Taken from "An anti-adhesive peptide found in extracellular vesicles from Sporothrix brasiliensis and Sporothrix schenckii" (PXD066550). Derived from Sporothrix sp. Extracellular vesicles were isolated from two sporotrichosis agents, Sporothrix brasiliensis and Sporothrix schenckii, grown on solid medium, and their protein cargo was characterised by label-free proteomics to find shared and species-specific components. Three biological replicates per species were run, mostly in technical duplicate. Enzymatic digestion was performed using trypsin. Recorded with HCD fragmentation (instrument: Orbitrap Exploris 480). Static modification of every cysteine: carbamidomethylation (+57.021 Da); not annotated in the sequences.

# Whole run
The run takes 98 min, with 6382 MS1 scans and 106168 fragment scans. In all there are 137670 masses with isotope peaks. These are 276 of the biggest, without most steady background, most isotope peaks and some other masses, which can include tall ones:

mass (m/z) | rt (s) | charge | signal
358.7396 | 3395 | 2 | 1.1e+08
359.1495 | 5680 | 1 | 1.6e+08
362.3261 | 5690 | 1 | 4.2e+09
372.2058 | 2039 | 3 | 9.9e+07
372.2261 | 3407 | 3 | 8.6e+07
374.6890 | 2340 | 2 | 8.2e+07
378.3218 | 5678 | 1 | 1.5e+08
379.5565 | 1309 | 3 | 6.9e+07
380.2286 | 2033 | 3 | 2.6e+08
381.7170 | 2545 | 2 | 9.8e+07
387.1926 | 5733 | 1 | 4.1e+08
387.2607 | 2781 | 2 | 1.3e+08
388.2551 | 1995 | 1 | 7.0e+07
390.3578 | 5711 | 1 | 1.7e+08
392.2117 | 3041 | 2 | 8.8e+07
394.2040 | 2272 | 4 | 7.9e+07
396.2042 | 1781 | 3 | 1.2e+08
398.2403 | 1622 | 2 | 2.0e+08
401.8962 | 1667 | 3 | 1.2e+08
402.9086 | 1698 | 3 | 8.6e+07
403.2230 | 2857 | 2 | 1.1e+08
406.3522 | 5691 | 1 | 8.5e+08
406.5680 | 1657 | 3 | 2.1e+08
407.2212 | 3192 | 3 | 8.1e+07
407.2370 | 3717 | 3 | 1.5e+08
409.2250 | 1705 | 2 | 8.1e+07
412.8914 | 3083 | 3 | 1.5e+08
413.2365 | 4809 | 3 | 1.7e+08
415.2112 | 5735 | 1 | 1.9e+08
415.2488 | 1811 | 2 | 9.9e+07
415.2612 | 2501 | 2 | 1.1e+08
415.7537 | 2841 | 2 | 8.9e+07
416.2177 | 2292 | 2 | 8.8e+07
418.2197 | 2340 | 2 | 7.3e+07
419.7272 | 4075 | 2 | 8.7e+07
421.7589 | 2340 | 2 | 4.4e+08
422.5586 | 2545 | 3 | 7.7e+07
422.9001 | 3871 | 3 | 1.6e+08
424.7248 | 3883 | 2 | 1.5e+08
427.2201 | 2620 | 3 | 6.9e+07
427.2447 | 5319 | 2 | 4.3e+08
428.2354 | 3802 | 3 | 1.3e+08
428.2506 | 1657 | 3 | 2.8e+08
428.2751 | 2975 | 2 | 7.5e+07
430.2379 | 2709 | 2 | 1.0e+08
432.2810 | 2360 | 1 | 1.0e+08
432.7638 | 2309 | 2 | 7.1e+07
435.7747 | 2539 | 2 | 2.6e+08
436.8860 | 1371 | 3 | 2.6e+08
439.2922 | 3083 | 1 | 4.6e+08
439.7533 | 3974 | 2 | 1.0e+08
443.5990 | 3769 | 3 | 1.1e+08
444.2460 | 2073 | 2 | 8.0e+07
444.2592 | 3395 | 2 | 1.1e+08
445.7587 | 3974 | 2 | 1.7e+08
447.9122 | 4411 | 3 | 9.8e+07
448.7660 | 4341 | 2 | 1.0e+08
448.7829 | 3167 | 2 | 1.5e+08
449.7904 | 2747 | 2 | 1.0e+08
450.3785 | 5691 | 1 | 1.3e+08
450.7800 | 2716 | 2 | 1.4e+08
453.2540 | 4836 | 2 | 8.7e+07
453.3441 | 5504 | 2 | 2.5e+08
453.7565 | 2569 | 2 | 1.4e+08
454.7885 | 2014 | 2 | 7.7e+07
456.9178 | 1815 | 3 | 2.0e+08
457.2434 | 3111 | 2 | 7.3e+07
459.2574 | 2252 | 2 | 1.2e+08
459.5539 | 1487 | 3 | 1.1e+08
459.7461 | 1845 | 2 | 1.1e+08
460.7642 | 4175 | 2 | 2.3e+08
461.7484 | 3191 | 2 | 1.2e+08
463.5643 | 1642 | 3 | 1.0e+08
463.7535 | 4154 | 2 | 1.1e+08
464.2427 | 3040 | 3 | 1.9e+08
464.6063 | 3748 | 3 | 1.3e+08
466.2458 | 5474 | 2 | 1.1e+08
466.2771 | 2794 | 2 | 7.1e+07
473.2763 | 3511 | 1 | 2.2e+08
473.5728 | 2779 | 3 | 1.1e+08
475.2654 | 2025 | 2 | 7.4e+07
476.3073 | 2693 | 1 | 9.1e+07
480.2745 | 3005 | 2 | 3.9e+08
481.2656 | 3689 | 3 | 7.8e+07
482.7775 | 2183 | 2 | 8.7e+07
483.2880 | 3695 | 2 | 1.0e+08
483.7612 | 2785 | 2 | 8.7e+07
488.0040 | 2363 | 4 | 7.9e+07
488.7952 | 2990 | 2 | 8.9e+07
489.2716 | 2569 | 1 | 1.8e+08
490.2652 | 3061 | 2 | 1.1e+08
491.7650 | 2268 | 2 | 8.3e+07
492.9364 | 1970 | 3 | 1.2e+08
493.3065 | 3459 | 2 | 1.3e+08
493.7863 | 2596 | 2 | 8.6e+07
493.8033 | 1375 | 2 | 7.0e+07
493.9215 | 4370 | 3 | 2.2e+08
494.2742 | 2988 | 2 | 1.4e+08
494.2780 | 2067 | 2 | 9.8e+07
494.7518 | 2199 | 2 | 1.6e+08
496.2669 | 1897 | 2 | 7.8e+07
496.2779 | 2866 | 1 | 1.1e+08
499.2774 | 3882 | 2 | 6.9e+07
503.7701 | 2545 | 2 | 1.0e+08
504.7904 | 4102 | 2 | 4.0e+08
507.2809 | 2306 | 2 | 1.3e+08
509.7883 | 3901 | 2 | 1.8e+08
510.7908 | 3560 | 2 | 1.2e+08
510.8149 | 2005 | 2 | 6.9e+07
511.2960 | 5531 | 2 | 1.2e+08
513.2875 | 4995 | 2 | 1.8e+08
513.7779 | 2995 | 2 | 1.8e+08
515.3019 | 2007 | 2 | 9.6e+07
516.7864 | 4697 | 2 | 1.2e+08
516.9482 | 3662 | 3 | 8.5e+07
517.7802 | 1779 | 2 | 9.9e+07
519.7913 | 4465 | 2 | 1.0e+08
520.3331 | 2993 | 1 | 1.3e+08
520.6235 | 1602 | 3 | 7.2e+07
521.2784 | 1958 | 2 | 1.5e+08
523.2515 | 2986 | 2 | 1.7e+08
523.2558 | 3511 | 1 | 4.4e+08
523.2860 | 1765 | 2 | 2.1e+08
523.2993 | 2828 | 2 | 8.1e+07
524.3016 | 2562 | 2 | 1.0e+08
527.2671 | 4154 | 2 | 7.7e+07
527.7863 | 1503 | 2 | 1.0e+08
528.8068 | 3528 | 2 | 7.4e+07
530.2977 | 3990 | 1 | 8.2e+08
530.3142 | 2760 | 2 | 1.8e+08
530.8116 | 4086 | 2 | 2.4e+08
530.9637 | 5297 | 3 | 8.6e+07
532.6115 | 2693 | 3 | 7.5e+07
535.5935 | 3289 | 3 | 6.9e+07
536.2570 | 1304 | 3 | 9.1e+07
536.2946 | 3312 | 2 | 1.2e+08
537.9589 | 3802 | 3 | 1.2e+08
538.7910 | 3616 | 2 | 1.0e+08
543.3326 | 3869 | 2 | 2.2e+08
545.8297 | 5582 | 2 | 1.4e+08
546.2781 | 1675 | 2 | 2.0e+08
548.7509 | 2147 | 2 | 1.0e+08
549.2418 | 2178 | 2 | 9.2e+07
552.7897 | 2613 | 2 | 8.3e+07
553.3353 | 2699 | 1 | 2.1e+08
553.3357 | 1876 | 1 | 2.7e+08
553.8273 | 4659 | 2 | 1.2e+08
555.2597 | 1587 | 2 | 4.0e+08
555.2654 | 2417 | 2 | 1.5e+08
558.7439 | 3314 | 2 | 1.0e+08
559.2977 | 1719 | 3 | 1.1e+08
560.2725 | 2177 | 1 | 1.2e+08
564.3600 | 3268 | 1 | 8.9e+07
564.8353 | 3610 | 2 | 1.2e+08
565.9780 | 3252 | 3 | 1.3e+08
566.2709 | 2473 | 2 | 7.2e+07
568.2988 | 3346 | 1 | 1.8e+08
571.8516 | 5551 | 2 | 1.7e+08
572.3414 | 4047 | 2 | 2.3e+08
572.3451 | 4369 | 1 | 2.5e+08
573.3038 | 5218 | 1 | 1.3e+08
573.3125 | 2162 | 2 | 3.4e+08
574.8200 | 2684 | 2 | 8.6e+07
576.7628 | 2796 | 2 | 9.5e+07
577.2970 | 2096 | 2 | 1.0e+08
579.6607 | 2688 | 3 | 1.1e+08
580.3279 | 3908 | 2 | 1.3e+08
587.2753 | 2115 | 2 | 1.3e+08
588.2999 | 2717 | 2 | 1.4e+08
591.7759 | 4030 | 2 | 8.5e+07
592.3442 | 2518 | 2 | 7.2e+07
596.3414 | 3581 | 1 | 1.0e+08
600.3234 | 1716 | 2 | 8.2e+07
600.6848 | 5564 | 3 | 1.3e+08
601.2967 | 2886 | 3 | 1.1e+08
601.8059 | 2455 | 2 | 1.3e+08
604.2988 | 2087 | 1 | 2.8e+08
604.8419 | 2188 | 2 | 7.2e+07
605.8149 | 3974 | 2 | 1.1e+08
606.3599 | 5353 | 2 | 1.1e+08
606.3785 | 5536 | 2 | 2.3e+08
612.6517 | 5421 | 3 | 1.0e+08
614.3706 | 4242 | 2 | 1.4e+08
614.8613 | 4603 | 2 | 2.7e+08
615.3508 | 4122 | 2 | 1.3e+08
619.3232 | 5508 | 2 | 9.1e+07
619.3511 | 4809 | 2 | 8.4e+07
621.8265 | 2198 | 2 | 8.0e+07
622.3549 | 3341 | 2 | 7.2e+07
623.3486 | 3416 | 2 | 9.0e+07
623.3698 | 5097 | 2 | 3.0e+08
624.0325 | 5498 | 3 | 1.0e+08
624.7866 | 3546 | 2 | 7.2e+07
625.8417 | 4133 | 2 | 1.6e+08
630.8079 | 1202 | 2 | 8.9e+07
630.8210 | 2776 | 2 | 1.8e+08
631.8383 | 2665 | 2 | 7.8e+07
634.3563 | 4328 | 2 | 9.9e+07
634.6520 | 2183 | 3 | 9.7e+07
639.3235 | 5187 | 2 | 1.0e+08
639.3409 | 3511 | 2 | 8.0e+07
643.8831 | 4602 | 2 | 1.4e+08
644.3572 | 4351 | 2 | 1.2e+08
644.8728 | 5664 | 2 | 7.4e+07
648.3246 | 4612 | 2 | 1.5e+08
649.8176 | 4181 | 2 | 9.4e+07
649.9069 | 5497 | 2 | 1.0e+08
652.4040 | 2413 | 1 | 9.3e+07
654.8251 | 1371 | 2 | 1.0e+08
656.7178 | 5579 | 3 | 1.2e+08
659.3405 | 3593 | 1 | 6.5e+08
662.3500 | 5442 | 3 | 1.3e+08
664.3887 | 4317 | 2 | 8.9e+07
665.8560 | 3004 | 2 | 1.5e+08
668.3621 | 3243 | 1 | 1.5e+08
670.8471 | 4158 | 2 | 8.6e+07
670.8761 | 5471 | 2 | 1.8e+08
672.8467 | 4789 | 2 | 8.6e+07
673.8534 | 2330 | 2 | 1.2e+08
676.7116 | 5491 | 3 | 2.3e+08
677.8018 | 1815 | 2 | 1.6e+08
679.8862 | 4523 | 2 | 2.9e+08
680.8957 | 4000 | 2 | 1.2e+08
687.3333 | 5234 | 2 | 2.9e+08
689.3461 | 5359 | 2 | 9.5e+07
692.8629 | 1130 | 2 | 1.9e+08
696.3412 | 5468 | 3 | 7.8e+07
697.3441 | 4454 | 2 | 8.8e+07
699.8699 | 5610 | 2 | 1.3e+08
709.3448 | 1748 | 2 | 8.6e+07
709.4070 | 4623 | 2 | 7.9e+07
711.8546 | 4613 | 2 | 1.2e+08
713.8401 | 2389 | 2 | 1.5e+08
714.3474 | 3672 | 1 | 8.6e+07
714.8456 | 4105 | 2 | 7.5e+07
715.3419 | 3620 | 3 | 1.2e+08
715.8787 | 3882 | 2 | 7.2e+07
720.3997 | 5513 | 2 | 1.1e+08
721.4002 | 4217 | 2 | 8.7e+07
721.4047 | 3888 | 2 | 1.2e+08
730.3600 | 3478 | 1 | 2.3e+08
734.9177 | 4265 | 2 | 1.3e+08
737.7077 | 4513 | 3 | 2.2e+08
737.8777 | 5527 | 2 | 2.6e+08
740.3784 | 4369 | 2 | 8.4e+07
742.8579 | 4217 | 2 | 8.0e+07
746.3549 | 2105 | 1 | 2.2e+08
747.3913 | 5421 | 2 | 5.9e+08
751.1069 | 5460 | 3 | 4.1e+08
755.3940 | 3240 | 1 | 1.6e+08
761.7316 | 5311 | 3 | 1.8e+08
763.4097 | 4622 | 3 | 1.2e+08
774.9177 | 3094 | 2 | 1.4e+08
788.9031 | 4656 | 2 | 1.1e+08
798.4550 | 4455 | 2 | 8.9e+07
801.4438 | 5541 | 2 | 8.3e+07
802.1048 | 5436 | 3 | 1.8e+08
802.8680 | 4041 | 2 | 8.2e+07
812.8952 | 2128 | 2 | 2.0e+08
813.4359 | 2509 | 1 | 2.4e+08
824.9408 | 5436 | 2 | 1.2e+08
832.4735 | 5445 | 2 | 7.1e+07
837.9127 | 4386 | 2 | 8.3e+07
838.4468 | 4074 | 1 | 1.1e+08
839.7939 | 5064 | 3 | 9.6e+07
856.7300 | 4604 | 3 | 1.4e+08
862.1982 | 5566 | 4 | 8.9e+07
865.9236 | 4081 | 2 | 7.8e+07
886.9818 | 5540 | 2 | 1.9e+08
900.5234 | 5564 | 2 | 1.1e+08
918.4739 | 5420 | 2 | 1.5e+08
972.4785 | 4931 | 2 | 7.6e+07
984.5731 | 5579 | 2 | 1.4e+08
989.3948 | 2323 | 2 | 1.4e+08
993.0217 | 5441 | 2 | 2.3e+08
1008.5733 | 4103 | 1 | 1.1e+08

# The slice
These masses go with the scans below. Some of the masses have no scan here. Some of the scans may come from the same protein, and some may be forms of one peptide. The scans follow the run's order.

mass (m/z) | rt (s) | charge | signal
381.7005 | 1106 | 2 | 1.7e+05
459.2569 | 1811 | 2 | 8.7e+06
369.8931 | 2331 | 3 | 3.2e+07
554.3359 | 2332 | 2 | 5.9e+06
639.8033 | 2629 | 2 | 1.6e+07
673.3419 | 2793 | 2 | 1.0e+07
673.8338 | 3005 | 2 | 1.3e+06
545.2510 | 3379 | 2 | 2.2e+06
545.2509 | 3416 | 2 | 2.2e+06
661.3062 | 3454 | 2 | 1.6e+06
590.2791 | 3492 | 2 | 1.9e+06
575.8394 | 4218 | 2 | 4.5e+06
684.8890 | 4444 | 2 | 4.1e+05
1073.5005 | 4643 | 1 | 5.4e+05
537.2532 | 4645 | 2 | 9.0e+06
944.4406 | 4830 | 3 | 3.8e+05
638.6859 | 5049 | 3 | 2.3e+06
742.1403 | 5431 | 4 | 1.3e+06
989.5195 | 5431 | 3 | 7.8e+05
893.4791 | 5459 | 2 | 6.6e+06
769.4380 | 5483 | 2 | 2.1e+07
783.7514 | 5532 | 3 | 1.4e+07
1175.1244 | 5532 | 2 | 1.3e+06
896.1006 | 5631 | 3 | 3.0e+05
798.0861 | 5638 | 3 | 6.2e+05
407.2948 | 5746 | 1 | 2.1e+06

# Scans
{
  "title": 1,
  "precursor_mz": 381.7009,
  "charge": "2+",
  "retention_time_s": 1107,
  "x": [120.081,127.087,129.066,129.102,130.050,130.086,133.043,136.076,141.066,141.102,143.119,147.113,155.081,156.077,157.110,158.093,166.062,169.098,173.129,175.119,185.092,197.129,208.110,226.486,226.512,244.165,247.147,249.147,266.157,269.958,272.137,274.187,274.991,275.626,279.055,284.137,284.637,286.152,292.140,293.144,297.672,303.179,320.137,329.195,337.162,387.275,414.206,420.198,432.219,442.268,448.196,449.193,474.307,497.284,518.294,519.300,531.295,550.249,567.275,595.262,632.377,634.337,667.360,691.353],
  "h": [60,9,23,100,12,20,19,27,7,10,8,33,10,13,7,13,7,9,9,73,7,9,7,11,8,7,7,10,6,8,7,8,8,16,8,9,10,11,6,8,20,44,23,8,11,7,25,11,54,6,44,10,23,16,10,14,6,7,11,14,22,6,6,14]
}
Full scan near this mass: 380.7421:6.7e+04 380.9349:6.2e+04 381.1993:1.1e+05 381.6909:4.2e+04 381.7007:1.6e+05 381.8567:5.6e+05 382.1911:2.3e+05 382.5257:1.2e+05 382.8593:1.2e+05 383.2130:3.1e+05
Best match: AGCSLVR
ID confidence: 99%
From: Arginase (CAR1, A0ABP0B404, Sporothrix eucalyptigena)
Ions assigned:
* 175.119 = y1
* 474.307 = y4
* 129.066 = b2
* 133.043 = immonium C(cam)
* 691.353 = y6
* 158.093 = y1-NH3
* 274.187 = y2
* 157.110 = y1-H2O
* 387.275 = y3
* 634.337 = y5

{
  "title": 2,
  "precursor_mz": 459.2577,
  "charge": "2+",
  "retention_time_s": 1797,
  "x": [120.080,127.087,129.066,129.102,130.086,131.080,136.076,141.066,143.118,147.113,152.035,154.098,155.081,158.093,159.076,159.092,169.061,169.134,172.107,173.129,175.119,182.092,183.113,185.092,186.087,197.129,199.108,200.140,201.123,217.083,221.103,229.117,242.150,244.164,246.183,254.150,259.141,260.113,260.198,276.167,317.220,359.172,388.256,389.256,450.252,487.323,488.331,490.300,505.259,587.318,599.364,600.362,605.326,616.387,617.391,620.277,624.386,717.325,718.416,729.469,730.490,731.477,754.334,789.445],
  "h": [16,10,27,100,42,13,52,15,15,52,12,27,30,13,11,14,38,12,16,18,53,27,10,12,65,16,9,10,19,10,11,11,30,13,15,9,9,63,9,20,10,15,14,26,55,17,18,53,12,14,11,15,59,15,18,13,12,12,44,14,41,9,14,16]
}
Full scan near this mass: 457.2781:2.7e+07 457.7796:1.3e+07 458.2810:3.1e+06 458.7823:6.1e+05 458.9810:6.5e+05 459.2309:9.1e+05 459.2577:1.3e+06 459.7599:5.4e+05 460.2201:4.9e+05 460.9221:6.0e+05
Best match: QALDTITR
ID confidence: 99%
From: a variant or close relative of Translational elongation factor EF-1 alpha (TEF3, A0ABP0DE26, Sporothrix epigloea)
Ions assigned:
* 605.326 = y5
* 450.252 = prec-H2O^2+
* 490.300 = y4
* 175.119 = y1
* 718.416 = y6
* 182.092 = b2-H2O
* 389.256 = y3
* 276.167 = y2
* 172.107 = a2
* 789.445 = y7
* 587.318 = y5-H2O
* 158.093 = y1-NH3
* 259.141 = y2-NH3

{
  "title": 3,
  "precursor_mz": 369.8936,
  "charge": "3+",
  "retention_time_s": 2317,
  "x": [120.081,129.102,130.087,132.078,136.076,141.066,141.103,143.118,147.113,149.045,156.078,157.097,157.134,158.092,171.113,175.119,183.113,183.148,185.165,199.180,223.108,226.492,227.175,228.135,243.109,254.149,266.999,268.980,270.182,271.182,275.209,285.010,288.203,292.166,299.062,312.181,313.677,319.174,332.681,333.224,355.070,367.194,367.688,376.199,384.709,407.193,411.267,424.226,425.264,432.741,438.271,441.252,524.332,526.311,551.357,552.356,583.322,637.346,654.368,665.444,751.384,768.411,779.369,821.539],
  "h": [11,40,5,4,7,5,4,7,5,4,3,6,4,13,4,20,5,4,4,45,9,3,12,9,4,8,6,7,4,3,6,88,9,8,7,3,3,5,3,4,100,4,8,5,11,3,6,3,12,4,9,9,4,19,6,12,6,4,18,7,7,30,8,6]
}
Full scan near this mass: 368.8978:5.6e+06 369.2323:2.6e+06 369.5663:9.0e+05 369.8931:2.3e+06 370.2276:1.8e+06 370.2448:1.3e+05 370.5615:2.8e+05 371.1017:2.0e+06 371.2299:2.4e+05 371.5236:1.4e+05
Best match: ILLNQTHLR
ID confidence: 99%
From: Translational elongation factor EF-1 alpha (TEF3, A0ABP0DE26, Sporothrix epigloea)
Ions assigned:
* 199.180 = a2
* 768.411 = y6
* 175.119 = y1
* 526.311 = y4
* 654.368 = y5
* 158.092 = y1-NH3
* 425.264 = y3
* 227.175 = b2
* 384.709 = y6^2+
* 288.203 = y2
* 441.252 = y7^2+
* 751.384 = y6-NH3
* 376.199 = y6-NH3^2+
* 319.174 = y5-NH3^2+
* 637.346 = y5-NH3
* 432.741 = y7-NH3^2+

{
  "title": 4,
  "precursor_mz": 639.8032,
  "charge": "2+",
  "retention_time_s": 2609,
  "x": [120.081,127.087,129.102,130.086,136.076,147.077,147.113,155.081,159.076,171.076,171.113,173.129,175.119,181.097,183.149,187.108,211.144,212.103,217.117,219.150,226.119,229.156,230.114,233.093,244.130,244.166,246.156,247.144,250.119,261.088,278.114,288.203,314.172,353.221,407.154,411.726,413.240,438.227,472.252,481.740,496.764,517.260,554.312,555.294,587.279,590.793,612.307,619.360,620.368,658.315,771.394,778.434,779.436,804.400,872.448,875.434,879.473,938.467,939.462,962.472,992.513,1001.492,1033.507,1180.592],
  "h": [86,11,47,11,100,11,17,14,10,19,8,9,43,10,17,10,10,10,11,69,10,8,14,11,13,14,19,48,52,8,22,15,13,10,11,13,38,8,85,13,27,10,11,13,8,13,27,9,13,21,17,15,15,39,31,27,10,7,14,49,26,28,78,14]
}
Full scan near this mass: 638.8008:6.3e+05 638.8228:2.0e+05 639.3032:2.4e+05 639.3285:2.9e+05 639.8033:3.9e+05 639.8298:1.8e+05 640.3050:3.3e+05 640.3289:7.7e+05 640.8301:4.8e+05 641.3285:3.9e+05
Best match: NYETIADPEAR
ID confidence: 50%
Alternative assignments: NYETLADPEAR, 50%
I/L variants: identical fragment masses.
From: Translational elongation factor EF-1 alpha (TEF3, A0ABP0DE26, Sporothrix epigloea)
Ions assigned for the leading candidate:
* 136.076 = immonium Y
* 472.252 = y4
* 250.119 = a2
* 175.119 = y1
* 872.448 = y8
* 1001.492 = y9
* 278.114 = b2
* 658.315 = y6
* 246.156 = y2
* 771.394 = y7
* 407.154 = b3
* 261.088 = b2-NH3
* 587.279 = y5

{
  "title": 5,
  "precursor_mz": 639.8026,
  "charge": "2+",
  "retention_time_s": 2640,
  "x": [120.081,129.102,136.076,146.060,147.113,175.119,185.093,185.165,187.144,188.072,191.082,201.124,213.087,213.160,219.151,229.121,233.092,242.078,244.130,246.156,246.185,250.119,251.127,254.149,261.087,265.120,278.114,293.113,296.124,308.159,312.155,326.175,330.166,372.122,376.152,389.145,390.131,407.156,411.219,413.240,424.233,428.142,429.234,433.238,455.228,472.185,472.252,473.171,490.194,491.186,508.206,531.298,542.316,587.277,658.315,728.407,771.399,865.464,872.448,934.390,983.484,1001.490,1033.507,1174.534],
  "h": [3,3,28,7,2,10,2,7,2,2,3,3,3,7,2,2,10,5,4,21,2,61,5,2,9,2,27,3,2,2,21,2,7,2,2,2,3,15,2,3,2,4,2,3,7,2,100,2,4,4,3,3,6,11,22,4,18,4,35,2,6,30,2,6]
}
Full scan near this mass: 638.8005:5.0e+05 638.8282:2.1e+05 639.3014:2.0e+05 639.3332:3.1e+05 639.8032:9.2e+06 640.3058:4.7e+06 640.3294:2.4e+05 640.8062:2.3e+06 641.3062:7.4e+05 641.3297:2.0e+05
Best match: NYETIADPEAR
ID confidence: 50%
Alternative assignments: NYETLADPEAR, 50%
I/L variants: identical fragment masses.
From: Translational elongation factor EF-1 alpha (TEF3, A0ABP0DE26, Sporothrix epigloea)
Ions assigned for the leading candidate:
* 472.252 = y4
* 250.119 = a2
* 872.448 = y8
* 1001.490 = y9
* 136.076 = immonium Y
* 278.114 = b2
* 658.315 = y6
* 246.156 = y2
* 771.399 = y7
* 407.156 = b3
* 587.277 = y5
* 175.119 = y1
* 261.087 = b2-NH3
* 455.228 = y4-NH3
* 983.484 = y9-H2O
* 490.194 = b4-H2O
* 508.206 = b4
* 390.131 = b3-NH3
* 293.113 = internal YE
* 213.087 = internal DP
* 185.093 = internal DP-CO
* 389.145 = b3-H2O
* 265.120 = internal YE-CO

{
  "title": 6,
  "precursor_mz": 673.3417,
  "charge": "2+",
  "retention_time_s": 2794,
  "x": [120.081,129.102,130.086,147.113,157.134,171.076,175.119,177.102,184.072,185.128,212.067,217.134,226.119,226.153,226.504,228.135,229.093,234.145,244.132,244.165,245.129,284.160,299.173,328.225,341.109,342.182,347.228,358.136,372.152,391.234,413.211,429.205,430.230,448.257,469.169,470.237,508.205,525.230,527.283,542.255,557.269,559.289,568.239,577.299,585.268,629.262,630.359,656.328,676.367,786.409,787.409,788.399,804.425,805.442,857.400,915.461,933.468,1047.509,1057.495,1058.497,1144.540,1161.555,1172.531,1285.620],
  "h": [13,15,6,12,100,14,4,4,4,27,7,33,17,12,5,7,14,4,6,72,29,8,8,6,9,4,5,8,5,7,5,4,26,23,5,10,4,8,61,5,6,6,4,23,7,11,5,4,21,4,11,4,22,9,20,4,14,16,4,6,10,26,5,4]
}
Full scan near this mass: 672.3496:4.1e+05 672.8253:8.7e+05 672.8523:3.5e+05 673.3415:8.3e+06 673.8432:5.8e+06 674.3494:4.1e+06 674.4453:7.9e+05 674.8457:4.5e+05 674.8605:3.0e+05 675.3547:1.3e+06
Best match: AINNEQVEGFPK
ID confidence: 99%
From: Translational elongation factor EF-1 alpha (TEF3, A0ABP0DE26, Sporothrix epigloea)
Ions assigned:
* 157.134 = a2
* 244.165 = y2
* 217.134 = internal FP-CO
* 245.129 = internal FP
* 185.128 = b2
* 1161.555 = y10
* 448.257 = y4
* 577.299 = y5
* 804.425 = y7
* 676.367 = y6
* 1047.509 = y9
* 129.102 = y1-H2O
* 933.468 = y8
* 229.093 = internal NN
* 120.081 = immonium F
* 147.113 = y1
* 226.153 = y2-H2O
* 525.230 = b5-NH3
* 358.136 = internal NNE
* 299.173 = b3
* 228.135 = internal IN
* 391.234 = y3
* 130.086 = y1-NH3
* 559.289 = y5-H2O
* 542.255 = b5
* 372.152 = internal NEQ
* 413.211 = b4
* 915.461 = y8-H2O
* 786.409 = y7-H2O

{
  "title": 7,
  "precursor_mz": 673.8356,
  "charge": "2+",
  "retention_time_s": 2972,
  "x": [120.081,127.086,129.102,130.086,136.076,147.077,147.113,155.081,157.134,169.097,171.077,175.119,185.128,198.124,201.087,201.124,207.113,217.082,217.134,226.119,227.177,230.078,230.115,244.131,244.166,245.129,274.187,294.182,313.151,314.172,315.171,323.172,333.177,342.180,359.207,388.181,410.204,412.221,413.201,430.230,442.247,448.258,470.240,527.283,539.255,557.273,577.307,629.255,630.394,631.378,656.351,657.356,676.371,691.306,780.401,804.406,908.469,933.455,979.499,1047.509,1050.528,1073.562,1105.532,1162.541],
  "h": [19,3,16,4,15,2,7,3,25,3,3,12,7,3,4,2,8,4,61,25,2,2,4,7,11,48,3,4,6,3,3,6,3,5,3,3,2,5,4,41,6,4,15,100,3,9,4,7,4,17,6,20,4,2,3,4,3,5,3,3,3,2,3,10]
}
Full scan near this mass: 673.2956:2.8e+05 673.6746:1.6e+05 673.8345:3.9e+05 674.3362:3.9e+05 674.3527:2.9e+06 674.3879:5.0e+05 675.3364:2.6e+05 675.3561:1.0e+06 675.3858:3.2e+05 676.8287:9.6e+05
Compared with scan 6, this peptide measures about 0.99 Da heavier. Shared peaks include that scan's b2, y1, y2, y4, y5, y6, y8 and y9. Shifted by that mass: that scan's y10 to 1162.541.
Best match: AIN[+0.9840]NEQVEGFPK
ID confidence: 85%
From: Translational elongation factor EF-1 alpha (TEF3, A0ABP0DE26, Sporothrix epigloea)
Ions assigned:
* 157.134 = a2
* 120.081 = immonium F
* 129.102 = y1-H2O
* 244.166 = y2
* 1162.541 = y10
* 185.128 = b2
* 147.113 = y1
* 933.455 = y8
* 577.307 = y5
* 448.258 = y4
* 130.086 = y1-NH3
* 676.371 = y6
* 1047.509 = y9

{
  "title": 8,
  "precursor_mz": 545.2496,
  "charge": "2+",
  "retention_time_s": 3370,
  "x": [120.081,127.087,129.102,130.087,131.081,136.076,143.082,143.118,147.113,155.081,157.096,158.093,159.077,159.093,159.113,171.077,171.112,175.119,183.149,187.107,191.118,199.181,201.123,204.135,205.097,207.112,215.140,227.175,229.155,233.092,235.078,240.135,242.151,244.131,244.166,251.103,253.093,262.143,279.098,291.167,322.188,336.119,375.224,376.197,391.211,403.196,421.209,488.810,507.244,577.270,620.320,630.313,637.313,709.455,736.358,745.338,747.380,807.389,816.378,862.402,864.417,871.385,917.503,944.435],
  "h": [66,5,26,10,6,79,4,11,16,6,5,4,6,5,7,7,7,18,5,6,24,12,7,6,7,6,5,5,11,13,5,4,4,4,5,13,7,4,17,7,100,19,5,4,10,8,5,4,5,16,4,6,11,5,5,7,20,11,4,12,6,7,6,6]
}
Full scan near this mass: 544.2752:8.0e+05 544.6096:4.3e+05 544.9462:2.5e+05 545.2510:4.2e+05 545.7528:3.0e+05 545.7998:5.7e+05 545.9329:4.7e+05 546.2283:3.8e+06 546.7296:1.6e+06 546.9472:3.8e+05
Best match: AFSM[+15.9949]FDIDK
ID confidence: 99%
From: Arginase (CAR1, A0ABP0B404, Sporothrix eucalyptigena)
Ions assigned:
* 120.081 = immonium F
* 129.102 = y1-H2O
* 191.118 = a2
* 147.113 = y1
* 637.313 = y5
* 807.389 = y7-CH4SO
* 130.087 = y1-NH3
* 871.385 = y7
* 375.224 = y3
* 244.131 = y2-H2O
* 262.143 = y2

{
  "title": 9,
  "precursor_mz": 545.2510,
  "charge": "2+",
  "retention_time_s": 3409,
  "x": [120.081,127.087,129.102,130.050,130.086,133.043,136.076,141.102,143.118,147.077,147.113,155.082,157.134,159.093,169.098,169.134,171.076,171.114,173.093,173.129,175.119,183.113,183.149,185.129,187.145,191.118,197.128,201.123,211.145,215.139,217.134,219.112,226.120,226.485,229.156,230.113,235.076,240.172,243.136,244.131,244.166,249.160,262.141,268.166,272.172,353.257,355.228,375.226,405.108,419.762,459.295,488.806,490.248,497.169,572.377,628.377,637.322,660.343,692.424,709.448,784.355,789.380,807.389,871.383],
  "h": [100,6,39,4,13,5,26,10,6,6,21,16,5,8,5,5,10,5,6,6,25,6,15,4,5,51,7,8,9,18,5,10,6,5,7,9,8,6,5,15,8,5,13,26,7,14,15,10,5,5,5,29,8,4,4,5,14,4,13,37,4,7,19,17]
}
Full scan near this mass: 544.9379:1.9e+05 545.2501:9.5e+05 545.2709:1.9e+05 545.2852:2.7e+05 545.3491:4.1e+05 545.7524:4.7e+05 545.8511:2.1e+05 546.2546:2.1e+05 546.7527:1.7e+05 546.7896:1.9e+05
The same precursor as scan 8. The peaks in common include scan 8's y1, y2, y3, y5 and y7.
Best match: AFSM[+15.9949]FDIDK
ID confidence: 99%
From: Arginase (CAR1, A0ABP0B404, Sporothrix eucalyptigena)
Ions assigned:
* 120.081 = immonium F
* 191.118 = a2
* 129.102 = y1-H2O
* 147.113 = y1
* 807.389 = y7-CH4SO
* 871.383 = y7
* 244.131 = y2-H2O
* 637.322 = y5
* 262.141 = y2
* 130.086 = y1-NH3
* 219.112 = b2
* 375.226 = y3
* 490.248 = y4
* 784.355 = y6
* 497.169 = internal SM[+15.9949]FD

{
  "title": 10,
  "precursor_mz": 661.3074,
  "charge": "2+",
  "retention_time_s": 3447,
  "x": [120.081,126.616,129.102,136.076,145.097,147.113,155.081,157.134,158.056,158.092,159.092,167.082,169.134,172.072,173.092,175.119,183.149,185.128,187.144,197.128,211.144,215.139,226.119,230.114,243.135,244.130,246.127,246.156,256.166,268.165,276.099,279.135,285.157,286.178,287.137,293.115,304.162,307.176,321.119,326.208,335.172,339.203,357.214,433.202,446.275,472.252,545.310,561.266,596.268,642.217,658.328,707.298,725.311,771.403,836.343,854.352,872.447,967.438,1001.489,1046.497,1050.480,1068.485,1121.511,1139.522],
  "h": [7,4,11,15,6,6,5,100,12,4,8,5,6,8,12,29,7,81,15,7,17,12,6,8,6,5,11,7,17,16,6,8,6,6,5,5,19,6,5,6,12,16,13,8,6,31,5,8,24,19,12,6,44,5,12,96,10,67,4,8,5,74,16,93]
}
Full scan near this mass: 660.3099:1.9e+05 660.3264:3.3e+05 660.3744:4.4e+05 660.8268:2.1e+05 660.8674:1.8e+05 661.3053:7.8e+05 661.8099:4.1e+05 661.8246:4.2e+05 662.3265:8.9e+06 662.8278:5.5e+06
Best match: [+43.0058]-NYETIADPEAR
ID confidence: 20%
Alternative assignments: [+43.0058]-NYETLADPEAR, 20%
I/L variants: identical fragment masses.
From: Translational elongation factor EF-1 alpha (TEF3, A0ABP0DE26, Sporothrix epigloea), if the peptide is right
Ions assigned for the leading candidate:
* 472.252 = y4
* 175.119 = y1
* 136.076 = immonium Y
* 158.056 = b1
* 872.447 = y8
* 246.156 = y2
* 321.119 = b2
* 771.403 = y7
* 158.092 = y1-NH3
* 1001.489 = y9

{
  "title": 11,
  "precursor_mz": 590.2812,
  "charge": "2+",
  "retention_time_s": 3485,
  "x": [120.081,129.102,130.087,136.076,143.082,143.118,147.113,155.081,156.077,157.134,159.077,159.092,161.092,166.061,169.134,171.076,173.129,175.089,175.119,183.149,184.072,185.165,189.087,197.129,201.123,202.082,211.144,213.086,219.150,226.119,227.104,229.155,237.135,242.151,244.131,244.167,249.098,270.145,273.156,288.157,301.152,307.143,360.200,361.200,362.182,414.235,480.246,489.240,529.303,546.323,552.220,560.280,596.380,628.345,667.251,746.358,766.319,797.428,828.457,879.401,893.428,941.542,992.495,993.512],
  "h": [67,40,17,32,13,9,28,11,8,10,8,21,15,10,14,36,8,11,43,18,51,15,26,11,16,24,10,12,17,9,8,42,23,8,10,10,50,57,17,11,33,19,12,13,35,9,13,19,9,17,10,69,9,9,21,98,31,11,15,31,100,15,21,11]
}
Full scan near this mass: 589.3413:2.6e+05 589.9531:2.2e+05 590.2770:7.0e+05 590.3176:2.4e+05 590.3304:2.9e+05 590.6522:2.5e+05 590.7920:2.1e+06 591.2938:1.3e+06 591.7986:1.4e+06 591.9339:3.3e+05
Best match: [+43.0058]-SAVIVDNMCK
ID confidence: 85%
From: Translational elongation factor EF-1 alpha (TEF3, A0ABP0DE26, Sporothrix epigloea)
Ions assigned:
* 184.072 = b2-H2O
* 129.102 = y1-H2O
* 301.152 = b3
* 766.319 = y6
* 879.401 = y7
* 147.113 = y1
* 202.082 = b2
* 667.251 = y5
* 307.143 = y2
* 130.087 = y1-NH3
* 273.156 = a3
* 552.220 = y4
* 414.235 = b4

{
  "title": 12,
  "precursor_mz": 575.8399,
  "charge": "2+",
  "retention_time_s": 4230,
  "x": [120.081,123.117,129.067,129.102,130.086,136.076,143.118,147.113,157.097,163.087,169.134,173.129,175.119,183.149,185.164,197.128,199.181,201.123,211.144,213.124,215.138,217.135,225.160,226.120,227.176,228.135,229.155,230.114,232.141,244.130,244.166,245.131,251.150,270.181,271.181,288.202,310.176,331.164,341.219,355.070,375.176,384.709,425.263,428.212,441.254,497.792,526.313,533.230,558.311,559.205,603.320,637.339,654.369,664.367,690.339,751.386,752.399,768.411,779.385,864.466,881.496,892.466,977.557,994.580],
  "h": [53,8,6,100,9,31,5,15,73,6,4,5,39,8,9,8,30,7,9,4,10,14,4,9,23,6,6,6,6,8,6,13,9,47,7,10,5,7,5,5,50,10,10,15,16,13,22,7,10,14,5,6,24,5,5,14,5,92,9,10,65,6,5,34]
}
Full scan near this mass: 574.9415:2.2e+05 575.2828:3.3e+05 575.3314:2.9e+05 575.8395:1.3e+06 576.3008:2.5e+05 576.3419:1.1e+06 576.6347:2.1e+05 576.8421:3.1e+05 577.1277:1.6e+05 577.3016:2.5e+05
Against scan 3, this peptide measures about 43.01 Da heavier. The peaks in common include scan 3's y1, y2, y3, y4, y5, y6, y6^2+ and y7^2+. Moved by the same mass: that scan's b2 to 270.181.
Best match: [+43.0058]-ILLNQTHLR
ID confidence: 90%
From: Translational elongation factor EF-1 alpha (TEF3, A0ABP0DE26, Sporothrix epigloea)
Ions assigned:
* 129.102 = a1
* 768.411 = y6
* 157.097 = b1
* 881.496 = y7
* 270.181 = b2
* 175.119 = y1
* 994.580 = y8
* 199.181 = internal LL-CO
* 654.369 = y5
* 227.176 = internal LL
* 526.313 = y4
* 441.254 = y7^2+
* 751.386 = y6-NH3
* 497.792 = y8^2+
* 425.263 = y3
* 384.709 = y6^2+
* 288.202 = y2
* 864.466 = y7-NH3
* 251.150 = internal HL
* 230.114 = internal QT
* 637.339 = y5-NH3
* 228.135 = internal LN
* 341.219 = internal LLN
* 977.557 = y8-NH3

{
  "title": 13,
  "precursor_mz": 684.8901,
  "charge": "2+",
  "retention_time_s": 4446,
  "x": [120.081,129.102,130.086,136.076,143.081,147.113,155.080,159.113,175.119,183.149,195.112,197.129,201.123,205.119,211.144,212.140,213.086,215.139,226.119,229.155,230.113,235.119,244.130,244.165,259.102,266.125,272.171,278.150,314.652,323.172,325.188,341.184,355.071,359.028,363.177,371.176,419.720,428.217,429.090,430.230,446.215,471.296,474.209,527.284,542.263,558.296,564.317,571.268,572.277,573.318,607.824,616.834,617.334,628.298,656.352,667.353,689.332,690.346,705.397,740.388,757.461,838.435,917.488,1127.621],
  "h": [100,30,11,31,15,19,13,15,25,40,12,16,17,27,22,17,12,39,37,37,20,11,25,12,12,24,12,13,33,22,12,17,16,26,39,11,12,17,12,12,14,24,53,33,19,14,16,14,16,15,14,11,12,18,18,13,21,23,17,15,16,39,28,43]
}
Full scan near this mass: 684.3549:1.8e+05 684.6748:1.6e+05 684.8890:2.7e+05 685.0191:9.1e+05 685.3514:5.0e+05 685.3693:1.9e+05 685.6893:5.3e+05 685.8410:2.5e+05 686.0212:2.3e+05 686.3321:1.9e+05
Best match: AAVPLCTIASIPR
ID confidence: 90%
From: NEDD8-activating enzyme E1 catalytic subunit (uba3, A0ABP0ANK9, Sporothrix eucalyptigena)
Ions assigned:
* 1127.621 = y10
* 917.488 = y8
* 175.119 = y1
* 564.317 = y10^2+
* 757.461 = y7
* 143.081 = b2
* 272.171 = y2

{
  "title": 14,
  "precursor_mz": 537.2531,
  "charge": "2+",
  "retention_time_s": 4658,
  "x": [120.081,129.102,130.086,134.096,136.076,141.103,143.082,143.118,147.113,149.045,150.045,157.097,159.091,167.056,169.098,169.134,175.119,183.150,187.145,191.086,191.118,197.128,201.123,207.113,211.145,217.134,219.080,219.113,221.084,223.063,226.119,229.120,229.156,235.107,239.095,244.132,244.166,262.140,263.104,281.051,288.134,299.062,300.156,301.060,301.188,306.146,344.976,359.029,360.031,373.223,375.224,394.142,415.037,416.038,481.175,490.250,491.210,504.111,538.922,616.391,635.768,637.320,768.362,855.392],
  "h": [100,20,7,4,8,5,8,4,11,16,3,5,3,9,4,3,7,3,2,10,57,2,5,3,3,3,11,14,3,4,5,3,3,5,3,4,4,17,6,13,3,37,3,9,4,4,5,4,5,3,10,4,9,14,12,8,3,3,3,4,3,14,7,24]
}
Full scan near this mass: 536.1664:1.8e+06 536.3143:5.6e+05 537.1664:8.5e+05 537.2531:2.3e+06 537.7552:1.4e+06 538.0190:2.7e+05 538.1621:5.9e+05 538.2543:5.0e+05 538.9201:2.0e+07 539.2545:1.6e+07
Compared with scan 8, the neutral mass is about 15.99 Da lighter. The peaks in common include scan 8's y1, y2, y3 and y5. Moved by the same mass: that scan's y7 to 855.392.
Best match: AFSMFDIDK
ID confidence: 99%
From: Arginase (CAR1, A0ABP0B404, Sporothrix eucalyptigena)
Ions assigned:
* 120.081 = immonium F
* 191.118 = a2
* 855.392 = y7
* 129.102 = y1-H2O
* 262.140 = y2
* 637.320 = y5
* 219.113 = b2
* 481.175 = internal SMFD
* 219.080 = internal SM
* 147.113 = y1
* 375.224 = y3
* 191.086 = internal SM-CO
* 490.250 = y4
* 130.086 = y1-NH3
* 768.362 = y6
* 263.104 = internal FD
* 235.107 = internal FS
* 201.123 = internal DI-CO
* 394.142 = internal MFD
* 244.132 = y2-H2O
* 306.146 = b3
* 491.210 = internal FDID
* 207.113 = internal FS-CO
* 288.134 = b3-H2O
* 229.120 = internal DI

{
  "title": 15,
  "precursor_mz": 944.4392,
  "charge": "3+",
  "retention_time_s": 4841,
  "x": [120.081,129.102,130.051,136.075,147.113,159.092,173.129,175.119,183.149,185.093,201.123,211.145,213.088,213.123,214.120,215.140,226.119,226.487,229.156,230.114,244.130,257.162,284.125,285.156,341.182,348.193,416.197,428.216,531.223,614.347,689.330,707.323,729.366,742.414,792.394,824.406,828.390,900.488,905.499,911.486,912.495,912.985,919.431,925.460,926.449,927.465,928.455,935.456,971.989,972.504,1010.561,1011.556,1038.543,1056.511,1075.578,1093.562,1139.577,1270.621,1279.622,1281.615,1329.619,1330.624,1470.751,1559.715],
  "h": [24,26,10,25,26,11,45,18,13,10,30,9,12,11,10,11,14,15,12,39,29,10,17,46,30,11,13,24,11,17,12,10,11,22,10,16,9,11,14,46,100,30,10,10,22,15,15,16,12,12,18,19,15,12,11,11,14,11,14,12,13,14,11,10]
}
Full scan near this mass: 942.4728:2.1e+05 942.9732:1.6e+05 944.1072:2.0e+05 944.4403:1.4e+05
Best match: TVFVEHDLDSADTEMTTVEWTM[+15.9949]KK at M+2
ID confidence: 90%
From: Translational elongation factor EF-1 alpha (TEF3, A0ABP0DE26, Sporothrix epigloea)
Ions assigned:
* 173.129 = a2
* 201.123 = b2
* 129.102 = y1-H2O
* 147.113 = y1
* 120.081 = immonium F
* 1038.543 = y8
* 1139.577 = y9
* 1330.624 = b12 isotope
* 1329.619 = b12
* 1056.511 = b9
* 348.193 = b3
* 1075.578 = y9-CH4SO
* 1270.621 = y10
* 159.092 = immonium W
* 1559.715 = b14
* 828.390 = b7

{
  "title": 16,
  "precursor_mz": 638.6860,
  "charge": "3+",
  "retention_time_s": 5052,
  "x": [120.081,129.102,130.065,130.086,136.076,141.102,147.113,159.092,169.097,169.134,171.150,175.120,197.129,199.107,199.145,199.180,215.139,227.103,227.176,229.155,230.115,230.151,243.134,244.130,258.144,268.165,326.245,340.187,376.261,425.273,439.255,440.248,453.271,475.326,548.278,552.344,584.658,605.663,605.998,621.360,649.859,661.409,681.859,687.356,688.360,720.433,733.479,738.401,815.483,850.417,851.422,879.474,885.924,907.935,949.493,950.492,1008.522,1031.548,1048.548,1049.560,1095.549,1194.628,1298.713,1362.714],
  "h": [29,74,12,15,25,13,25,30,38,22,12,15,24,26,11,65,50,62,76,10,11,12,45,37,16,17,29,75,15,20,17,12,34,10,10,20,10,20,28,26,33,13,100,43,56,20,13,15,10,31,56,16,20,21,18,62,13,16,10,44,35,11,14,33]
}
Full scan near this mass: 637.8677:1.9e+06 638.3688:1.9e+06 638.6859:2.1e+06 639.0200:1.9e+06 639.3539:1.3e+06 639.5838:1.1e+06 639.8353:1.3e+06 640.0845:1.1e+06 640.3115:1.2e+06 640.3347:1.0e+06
Best match: VPELIPAVSEAM[+15.9949]WVTKK
ID confidence: 99%
From: Translational elongation factor EF-1 alpha (TEF3, A0ABP0DE26, Sporothrix epigloea)
Ions assigned:
* 681.859 = y12^2+
* 340.187 = internal PEL
* 129.102 = y1-H2O
* 1095.549 = y9
* 453.271 = internal PELI
* 649.859 = y12-CH4SO^2+
* 1362.714 = y12
* 159.092 = immonium W
* 605.998 = y16^3+ isotope
* 621.360 = internal PELIPA
* 147.113 = y1
* 197.129 = b2
* 169.134 = a2
* 605.663 = y16^3+
* 552.344 = b5
* 720.433 = b7
* 268.165 = internal PAV
* 439.255 = b4
* 258.144 = internal AVS
* 879.474 = y7
* 738.401 = y13^2+
* 376.261 = y3
* 130.086 = y1-NH3
* 1298.713 = y12-CH4SO
* 661.409 = y5
* 1008.522 = y8
* 440.248 = y7^2+
* 1194.628 = y10
* 548.278 = y9^2+
* 815.483 = y7-CH4SO
* 475.326 = y4

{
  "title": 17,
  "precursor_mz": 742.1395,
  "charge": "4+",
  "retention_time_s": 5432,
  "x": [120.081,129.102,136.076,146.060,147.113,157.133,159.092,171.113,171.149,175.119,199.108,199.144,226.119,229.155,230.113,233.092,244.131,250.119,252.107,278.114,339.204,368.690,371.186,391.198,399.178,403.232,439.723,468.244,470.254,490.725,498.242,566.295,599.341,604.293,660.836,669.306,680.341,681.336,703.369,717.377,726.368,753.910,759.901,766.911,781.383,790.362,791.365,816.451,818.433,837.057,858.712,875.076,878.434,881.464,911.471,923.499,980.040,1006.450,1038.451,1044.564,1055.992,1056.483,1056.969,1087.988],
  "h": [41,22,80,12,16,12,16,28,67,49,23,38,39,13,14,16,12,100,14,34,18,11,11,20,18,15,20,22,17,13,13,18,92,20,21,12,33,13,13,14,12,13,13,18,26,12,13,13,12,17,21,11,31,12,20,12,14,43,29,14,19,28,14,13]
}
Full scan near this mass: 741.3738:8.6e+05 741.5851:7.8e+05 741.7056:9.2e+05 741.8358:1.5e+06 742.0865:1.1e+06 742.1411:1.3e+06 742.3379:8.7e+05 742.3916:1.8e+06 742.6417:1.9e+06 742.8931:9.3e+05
Best match: VVLAACSWQRPHLIVLDEPTNYLDR
ID confidence: 90%
From: Translational elongation factor EF-1 alpha (TEF3, A0ABP0DE26, Sporothrix epigloea)
Ions assigned:
* 136.076 = immonium Y
* 171.149 = a2
* 175.119 = y1
* 199.144 = b2
* 680.341 = y5
* 878.434 = y7
* 781.383 = y6
* 439.723 = y7^2+
* 391.198 = y6^2+
* 566.295 = y4
* 159.092 = immonium W
* 403.232 = y3
* 717.377 = y24^4+
* 980.040 = b17^2+
* 1044.564 = b18^2+
* 703.369 = b12^2+
* 816.451 = b14^2+
* 759.901 = b13^2+

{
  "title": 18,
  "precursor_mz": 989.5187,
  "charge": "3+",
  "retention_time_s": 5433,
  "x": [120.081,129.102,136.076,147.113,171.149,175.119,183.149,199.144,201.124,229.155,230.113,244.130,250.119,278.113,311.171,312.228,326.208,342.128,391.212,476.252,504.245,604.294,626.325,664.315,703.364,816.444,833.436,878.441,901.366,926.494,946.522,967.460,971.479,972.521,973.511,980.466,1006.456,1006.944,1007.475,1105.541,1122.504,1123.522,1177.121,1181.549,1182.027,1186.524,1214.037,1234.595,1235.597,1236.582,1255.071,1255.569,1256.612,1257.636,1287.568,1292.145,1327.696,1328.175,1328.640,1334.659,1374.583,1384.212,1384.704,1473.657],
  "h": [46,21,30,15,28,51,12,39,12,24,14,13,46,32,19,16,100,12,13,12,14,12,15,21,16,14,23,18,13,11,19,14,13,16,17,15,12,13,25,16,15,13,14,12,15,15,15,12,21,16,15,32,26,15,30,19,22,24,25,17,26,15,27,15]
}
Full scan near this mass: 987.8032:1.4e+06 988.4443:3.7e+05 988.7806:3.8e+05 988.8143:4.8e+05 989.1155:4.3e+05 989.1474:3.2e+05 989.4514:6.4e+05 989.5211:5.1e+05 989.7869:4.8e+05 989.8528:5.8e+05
Best match: VVLAACSWQRPHLIVLDEPTNYLDR at M+1
ID confidence: 90%
From: Translational elongation factor EF-1 alpha (TEF3, A0ABP0DE26, Sporothrix epigloea)
Ions assigned:
* 175.119 = y1
* 199.144 = b2
* 136.076 = immonium Y
* 171.149 = a2
* 1384.704 = y23^2+ isotope
* 1256.612 = y20^2+
* 1007.475 = y8
* 1235.597 = y10
* 1292.145 = y21^2+
* 878.441 = y7
* 1334.659 = y11
* 312.228 = b3
* 703.364 = b12^2+
* 1122.504 = y9
* 626.325 = b11-NH3^2+
* 1384.212 = y23^2+
* 816.444 = b14^2+
* 504.245 = y8^2+
* 342.128 = internal DEP

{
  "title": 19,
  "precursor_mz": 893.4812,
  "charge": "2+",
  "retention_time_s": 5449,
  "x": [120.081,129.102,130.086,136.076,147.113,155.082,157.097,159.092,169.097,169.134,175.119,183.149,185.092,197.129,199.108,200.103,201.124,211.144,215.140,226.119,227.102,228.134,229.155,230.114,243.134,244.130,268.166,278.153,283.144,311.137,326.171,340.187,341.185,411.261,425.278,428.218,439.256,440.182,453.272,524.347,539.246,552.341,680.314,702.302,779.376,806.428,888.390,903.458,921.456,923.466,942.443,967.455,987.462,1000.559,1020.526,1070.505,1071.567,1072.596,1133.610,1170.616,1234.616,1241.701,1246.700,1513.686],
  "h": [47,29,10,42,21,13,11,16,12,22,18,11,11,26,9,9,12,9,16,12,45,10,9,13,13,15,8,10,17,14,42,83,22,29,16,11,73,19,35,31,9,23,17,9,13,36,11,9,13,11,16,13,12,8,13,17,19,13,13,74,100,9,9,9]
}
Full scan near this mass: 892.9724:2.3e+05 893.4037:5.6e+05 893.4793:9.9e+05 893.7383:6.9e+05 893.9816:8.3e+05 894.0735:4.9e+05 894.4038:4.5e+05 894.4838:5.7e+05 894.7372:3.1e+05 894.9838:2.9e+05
Against scan 16, the neutral mass is about 128.09 Da lighter. Recurring here: scan 16's b2, b4, b5 and y1. Shifted by that mass: scan 16's y9 to 967.455 (y8 here), y12 to 1234.616 (y11 here).
Best match: VPELIPAVSEAM[+15.9949]WVTK
ID confidence: 80%
From: Translational elongation factor EF-1 alpha (TEF3, A0ABP0DE26, Sporothrix epigloea), if the peptide is right
Ions assigned:
* 1234.616 = y11
* 340.187 = internal PEL
* 1170.616 = y11-CH4SO
* 439.256 = b4
* 326.171 = b3
* 453.272 = internal PELI
* 524.347 = a5
* 129.102 = y1-H2O
* 411.261 = a4
* 197.129 = b2
* 552.341 = b5
* 169.134 = a2
* 147.113 = y1
* 159.092 = immonium W
* 967.455 = y8
* 130.086 = y1-NH3
* 903.458 = y8-CH4SO
* 268.166 = internal PAV

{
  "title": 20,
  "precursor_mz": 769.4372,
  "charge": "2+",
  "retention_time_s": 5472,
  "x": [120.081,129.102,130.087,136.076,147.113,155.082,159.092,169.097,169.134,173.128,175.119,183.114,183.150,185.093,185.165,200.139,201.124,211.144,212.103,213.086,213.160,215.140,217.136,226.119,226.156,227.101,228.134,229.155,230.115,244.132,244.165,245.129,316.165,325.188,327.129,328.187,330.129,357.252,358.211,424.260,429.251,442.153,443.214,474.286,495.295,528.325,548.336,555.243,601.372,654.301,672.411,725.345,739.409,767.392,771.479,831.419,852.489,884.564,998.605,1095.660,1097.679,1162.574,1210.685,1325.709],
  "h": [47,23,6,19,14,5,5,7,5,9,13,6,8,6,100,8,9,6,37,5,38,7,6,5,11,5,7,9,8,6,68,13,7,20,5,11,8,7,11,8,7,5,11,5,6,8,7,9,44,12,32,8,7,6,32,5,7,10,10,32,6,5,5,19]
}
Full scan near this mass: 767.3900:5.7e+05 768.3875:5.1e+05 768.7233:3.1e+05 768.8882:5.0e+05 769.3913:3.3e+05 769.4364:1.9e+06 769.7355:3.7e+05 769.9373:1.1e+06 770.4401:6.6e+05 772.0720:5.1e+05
Best match: unidentified

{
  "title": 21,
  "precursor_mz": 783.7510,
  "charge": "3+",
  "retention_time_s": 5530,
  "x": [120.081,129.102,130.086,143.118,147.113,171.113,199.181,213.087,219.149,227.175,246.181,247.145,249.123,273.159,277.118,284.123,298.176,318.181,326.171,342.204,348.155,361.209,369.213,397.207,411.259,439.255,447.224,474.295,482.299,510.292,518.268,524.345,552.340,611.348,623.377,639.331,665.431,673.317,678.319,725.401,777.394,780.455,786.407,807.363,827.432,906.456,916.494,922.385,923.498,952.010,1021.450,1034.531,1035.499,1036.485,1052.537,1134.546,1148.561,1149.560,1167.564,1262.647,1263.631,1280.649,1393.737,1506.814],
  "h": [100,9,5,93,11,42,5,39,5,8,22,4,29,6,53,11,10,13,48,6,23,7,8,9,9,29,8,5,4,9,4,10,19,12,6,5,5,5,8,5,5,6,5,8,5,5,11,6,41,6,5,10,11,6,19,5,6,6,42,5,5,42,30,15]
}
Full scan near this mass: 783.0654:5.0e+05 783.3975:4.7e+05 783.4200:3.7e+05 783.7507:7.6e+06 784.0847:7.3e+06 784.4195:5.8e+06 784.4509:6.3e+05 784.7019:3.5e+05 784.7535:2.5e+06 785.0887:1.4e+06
Best match: AVFEAPDILLLDEPTNHLDVK
ID confidence: 99%
From: a variant or close relative of Translational elongation factor EF-1 alpha (TEF3, A0ABP0DE26, Sporothrix epigloea)
Ions assigned:
* 120.081 = immonium F
* 143.118 = a2
* 277.118 = internal FE
* 326.171 = internal PDI
* 171.113 = b2
* 1280.649 = y11
* 1167.564 = y10
* 923.498 = y8
* 213.087 = internal PD
* 1393.737 = y12
* 439.255 = internal PDIL
* 249.123 = internal FE-CO
* 348.155 = internal FEA
* 246.181 = y2
* 552.340 = internal PDILL
* 1052.537 = y9
* 1506.814 = y13
* 318.181 = b3
* 611.348 = y5
* 147.113 = y1
* 916.494 = y16^2+
* 284.123 = internal APD
* 1034.531 = y9-H2O
* 129.102 = y1-H2O
* 397.207 = internal APDI
* 678.319 = internal PTNHLD
* 227.175 = internal IL
* 447.224 = b4
* 361.209 = y3
* 1149.560 = y10-H2O
* 342.204 = internal DIL
* 952.010 = y17^2+
* 199.181 = internal IL-CO
* 725.401 = y6
* 219.149 = internal VF-CO
* 1263.631 = y11-NH3
* 1262.647 = y11-H2O
* 130.086 = y1-NH3
* 474.295 = y4
* 247.145 = internal VF

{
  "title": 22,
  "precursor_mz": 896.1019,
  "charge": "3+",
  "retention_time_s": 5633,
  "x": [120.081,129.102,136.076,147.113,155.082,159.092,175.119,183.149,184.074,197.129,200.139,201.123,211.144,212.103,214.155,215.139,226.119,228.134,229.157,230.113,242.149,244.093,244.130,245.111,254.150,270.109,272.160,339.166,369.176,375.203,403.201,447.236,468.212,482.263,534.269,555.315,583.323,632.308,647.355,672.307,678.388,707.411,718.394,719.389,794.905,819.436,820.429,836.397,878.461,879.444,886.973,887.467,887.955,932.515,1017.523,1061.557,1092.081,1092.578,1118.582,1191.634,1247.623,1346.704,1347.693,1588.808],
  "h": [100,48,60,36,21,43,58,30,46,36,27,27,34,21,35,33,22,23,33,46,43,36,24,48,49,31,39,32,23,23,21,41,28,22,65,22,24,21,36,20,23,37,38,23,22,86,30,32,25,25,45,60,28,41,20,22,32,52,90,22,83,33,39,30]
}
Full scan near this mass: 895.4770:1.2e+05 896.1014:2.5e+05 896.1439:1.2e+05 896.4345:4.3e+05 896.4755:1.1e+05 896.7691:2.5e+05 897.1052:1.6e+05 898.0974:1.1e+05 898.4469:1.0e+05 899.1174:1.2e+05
Best match: not identified

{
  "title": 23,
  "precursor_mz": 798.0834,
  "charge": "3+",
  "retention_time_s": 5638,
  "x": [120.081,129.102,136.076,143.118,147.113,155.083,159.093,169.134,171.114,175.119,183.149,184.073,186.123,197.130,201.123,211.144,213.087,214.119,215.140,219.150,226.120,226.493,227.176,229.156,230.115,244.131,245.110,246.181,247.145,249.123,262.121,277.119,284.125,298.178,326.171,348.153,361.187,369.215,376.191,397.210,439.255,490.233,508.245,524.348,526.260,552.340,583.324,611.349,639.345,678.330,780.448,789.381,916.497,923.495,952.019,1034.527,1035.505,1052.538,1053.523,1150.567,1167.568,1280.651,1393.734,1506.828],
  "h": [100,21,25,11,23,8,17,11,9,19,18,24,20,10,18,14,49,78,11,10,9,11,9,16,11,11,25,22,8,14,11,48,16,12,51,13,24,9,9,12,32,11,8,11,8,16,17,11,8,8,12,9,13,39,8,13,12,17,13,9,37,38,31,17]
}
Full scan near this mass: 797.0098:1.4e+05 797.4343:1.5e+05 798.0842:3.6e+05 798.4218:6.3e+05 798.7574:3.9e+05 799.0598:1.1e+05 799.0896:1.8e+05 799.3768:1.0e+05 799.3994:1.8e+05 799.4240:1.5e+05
Relative to scan 21, the neutral mass is about 43.00 Da heavier. Shared peaks include that scan's y8, y9, y10, y11, y12, y13, y16^2+ and y17^2+. Moved by the same mass: scan 21's b3 to 361.187, b4 to 490.233.
Best match: [+43.0058]-AVFEAPDILLLDEPTNHLDVK
ID confidence: 80%
From: a variant or close relative of Translational elongation factor EF-1 alpha (TEF3, A0ABP0DE26, Sporothrix epigloea), if the peptide is right
Ions assigned:
* 120.081 = immonium F
* 214.119 = b2
* 326.171 = internal PDI
* 213.087 = internal PD
* 277.119 = internal FE
* 923.495 = y8
* 1280.651 = y11
* 1167.568 = y10
* 439.255 = internal PDIL
* 1393.734 = y12
* 361.187 = b3
* 147.113 = y1
* 246.181 = y2
* 129.102 = y1-H2O
* 186.123 = a2
* 1052.538 = y9
* 1506.828 = y13
* 552.340 = internal PDILL
* 229.156 = y2-NH3
* 284.125 = internal APD
* 249.123 = internal FE-CO
* 348.153 = internal FEA
* 1034.527 = y9-H2O
* 916.497 = y16^2+
* 1035.505 = y9-NH3
* 397.210 = internal APDI
* 611.349 = y5
* 490.233 = b4
* 219.150 = internal VF-CO
* 227.176 = internal IL
* 952.019 = y17^2+
* 247.145 = internal VF

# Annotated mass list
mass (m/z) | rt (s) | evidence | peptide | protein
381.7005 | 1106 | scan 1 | AGCSLVR | CAR1
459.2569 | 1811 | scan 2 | QALDTITR | a variant or close relative of TEF3
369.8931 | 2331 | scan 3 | ILLNQTHLR | TEF3
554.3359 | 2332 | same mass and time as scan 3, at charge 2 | ILLNQTHLR | TEF3
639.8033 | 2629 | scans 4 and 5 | NYETIADPEAR (I or L uncertain) | TEF3
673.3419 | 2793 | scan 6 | AINNEQVEGFPK | TEF3
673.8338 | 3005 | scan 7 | AIN[+0.9840]NEQVEGFPK | TEF3
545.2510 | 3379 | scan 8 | AFSM[+15.9949]FDIDK | CAR1
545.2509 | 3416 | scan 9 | AFSM[+15.9949]FDIDK | CAR1
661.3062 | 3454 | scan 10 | [+43.0058]-NYETIADPEAR (only a guess) | TEF3, if the peptide is right
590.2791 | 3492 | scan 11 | [+43.0058]-SAVIVDNMCK | TEF3
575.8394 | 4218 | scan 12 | [+43.0058]-ILLNQTHLR | TEF3
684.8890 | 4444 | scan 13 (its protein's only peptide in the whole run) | AAVPLCTIASIPR | uba3 (rests on one peptide)
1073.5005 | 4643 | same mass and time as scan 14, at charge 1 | AFSMFDIDK | CAR1
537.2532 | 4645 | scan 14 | AFSMFDIDK | CAR1
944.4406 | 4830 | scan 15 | TVFVEHDLDSADTEMTTVEWTM[+15.9949]KK at M+2 | TEF3
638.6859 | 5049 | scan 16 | VPELIPAVSEAM[+15.9949]WVTKK | TEF3
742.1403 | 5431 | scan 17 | VVLAACSWQRPHLIVLDEPTNYLDR | TEF3
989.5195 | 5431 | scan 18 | VVLAACSWQRPHLIVLDEPTNYLDR at M+1 | TEF3
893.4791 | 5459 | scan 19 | VPELIPAVSEAM[+15.9949]WVTK (uncertain) | TEF3, if the peptide is right
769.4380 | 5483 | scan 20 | unknown | -
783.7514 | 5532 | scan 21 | AVFEAPDILLLDEPTNHLDVK | a variant or close relative of TEF3
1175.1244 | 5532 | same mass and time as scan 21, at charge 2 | AVFEAPDILLLDEPTNHLDVK | a variant or close relative of TEF3
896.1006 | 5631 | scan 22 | unknown | -
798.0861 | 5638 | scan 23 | [+43.0058]-AVFEAPDILLLDEPTNHLDVK (uncertain) | a variant or close relative of TEF3, if the peptide is right
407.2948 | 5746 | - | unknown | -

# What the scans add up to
- Scans 1, 8, 9 and 14: 2 peptides of Arginase (CAR1, A0ABP0B404, Sporothrix eucalyptigena). These scans cover residues 223-231 and 320-326 of its 334 residues.
- Scans 2, 3, 4, 5, 6, 7, 11, 12, 15, 16, 17, 18 and 21: 9 peptides of Translational elongation factor EF-1 alpha (TEF3, A0ABP0DE26, Sporothrix epigloea) or of its close relatives. Scans 10, 19 and 23 may belong here too.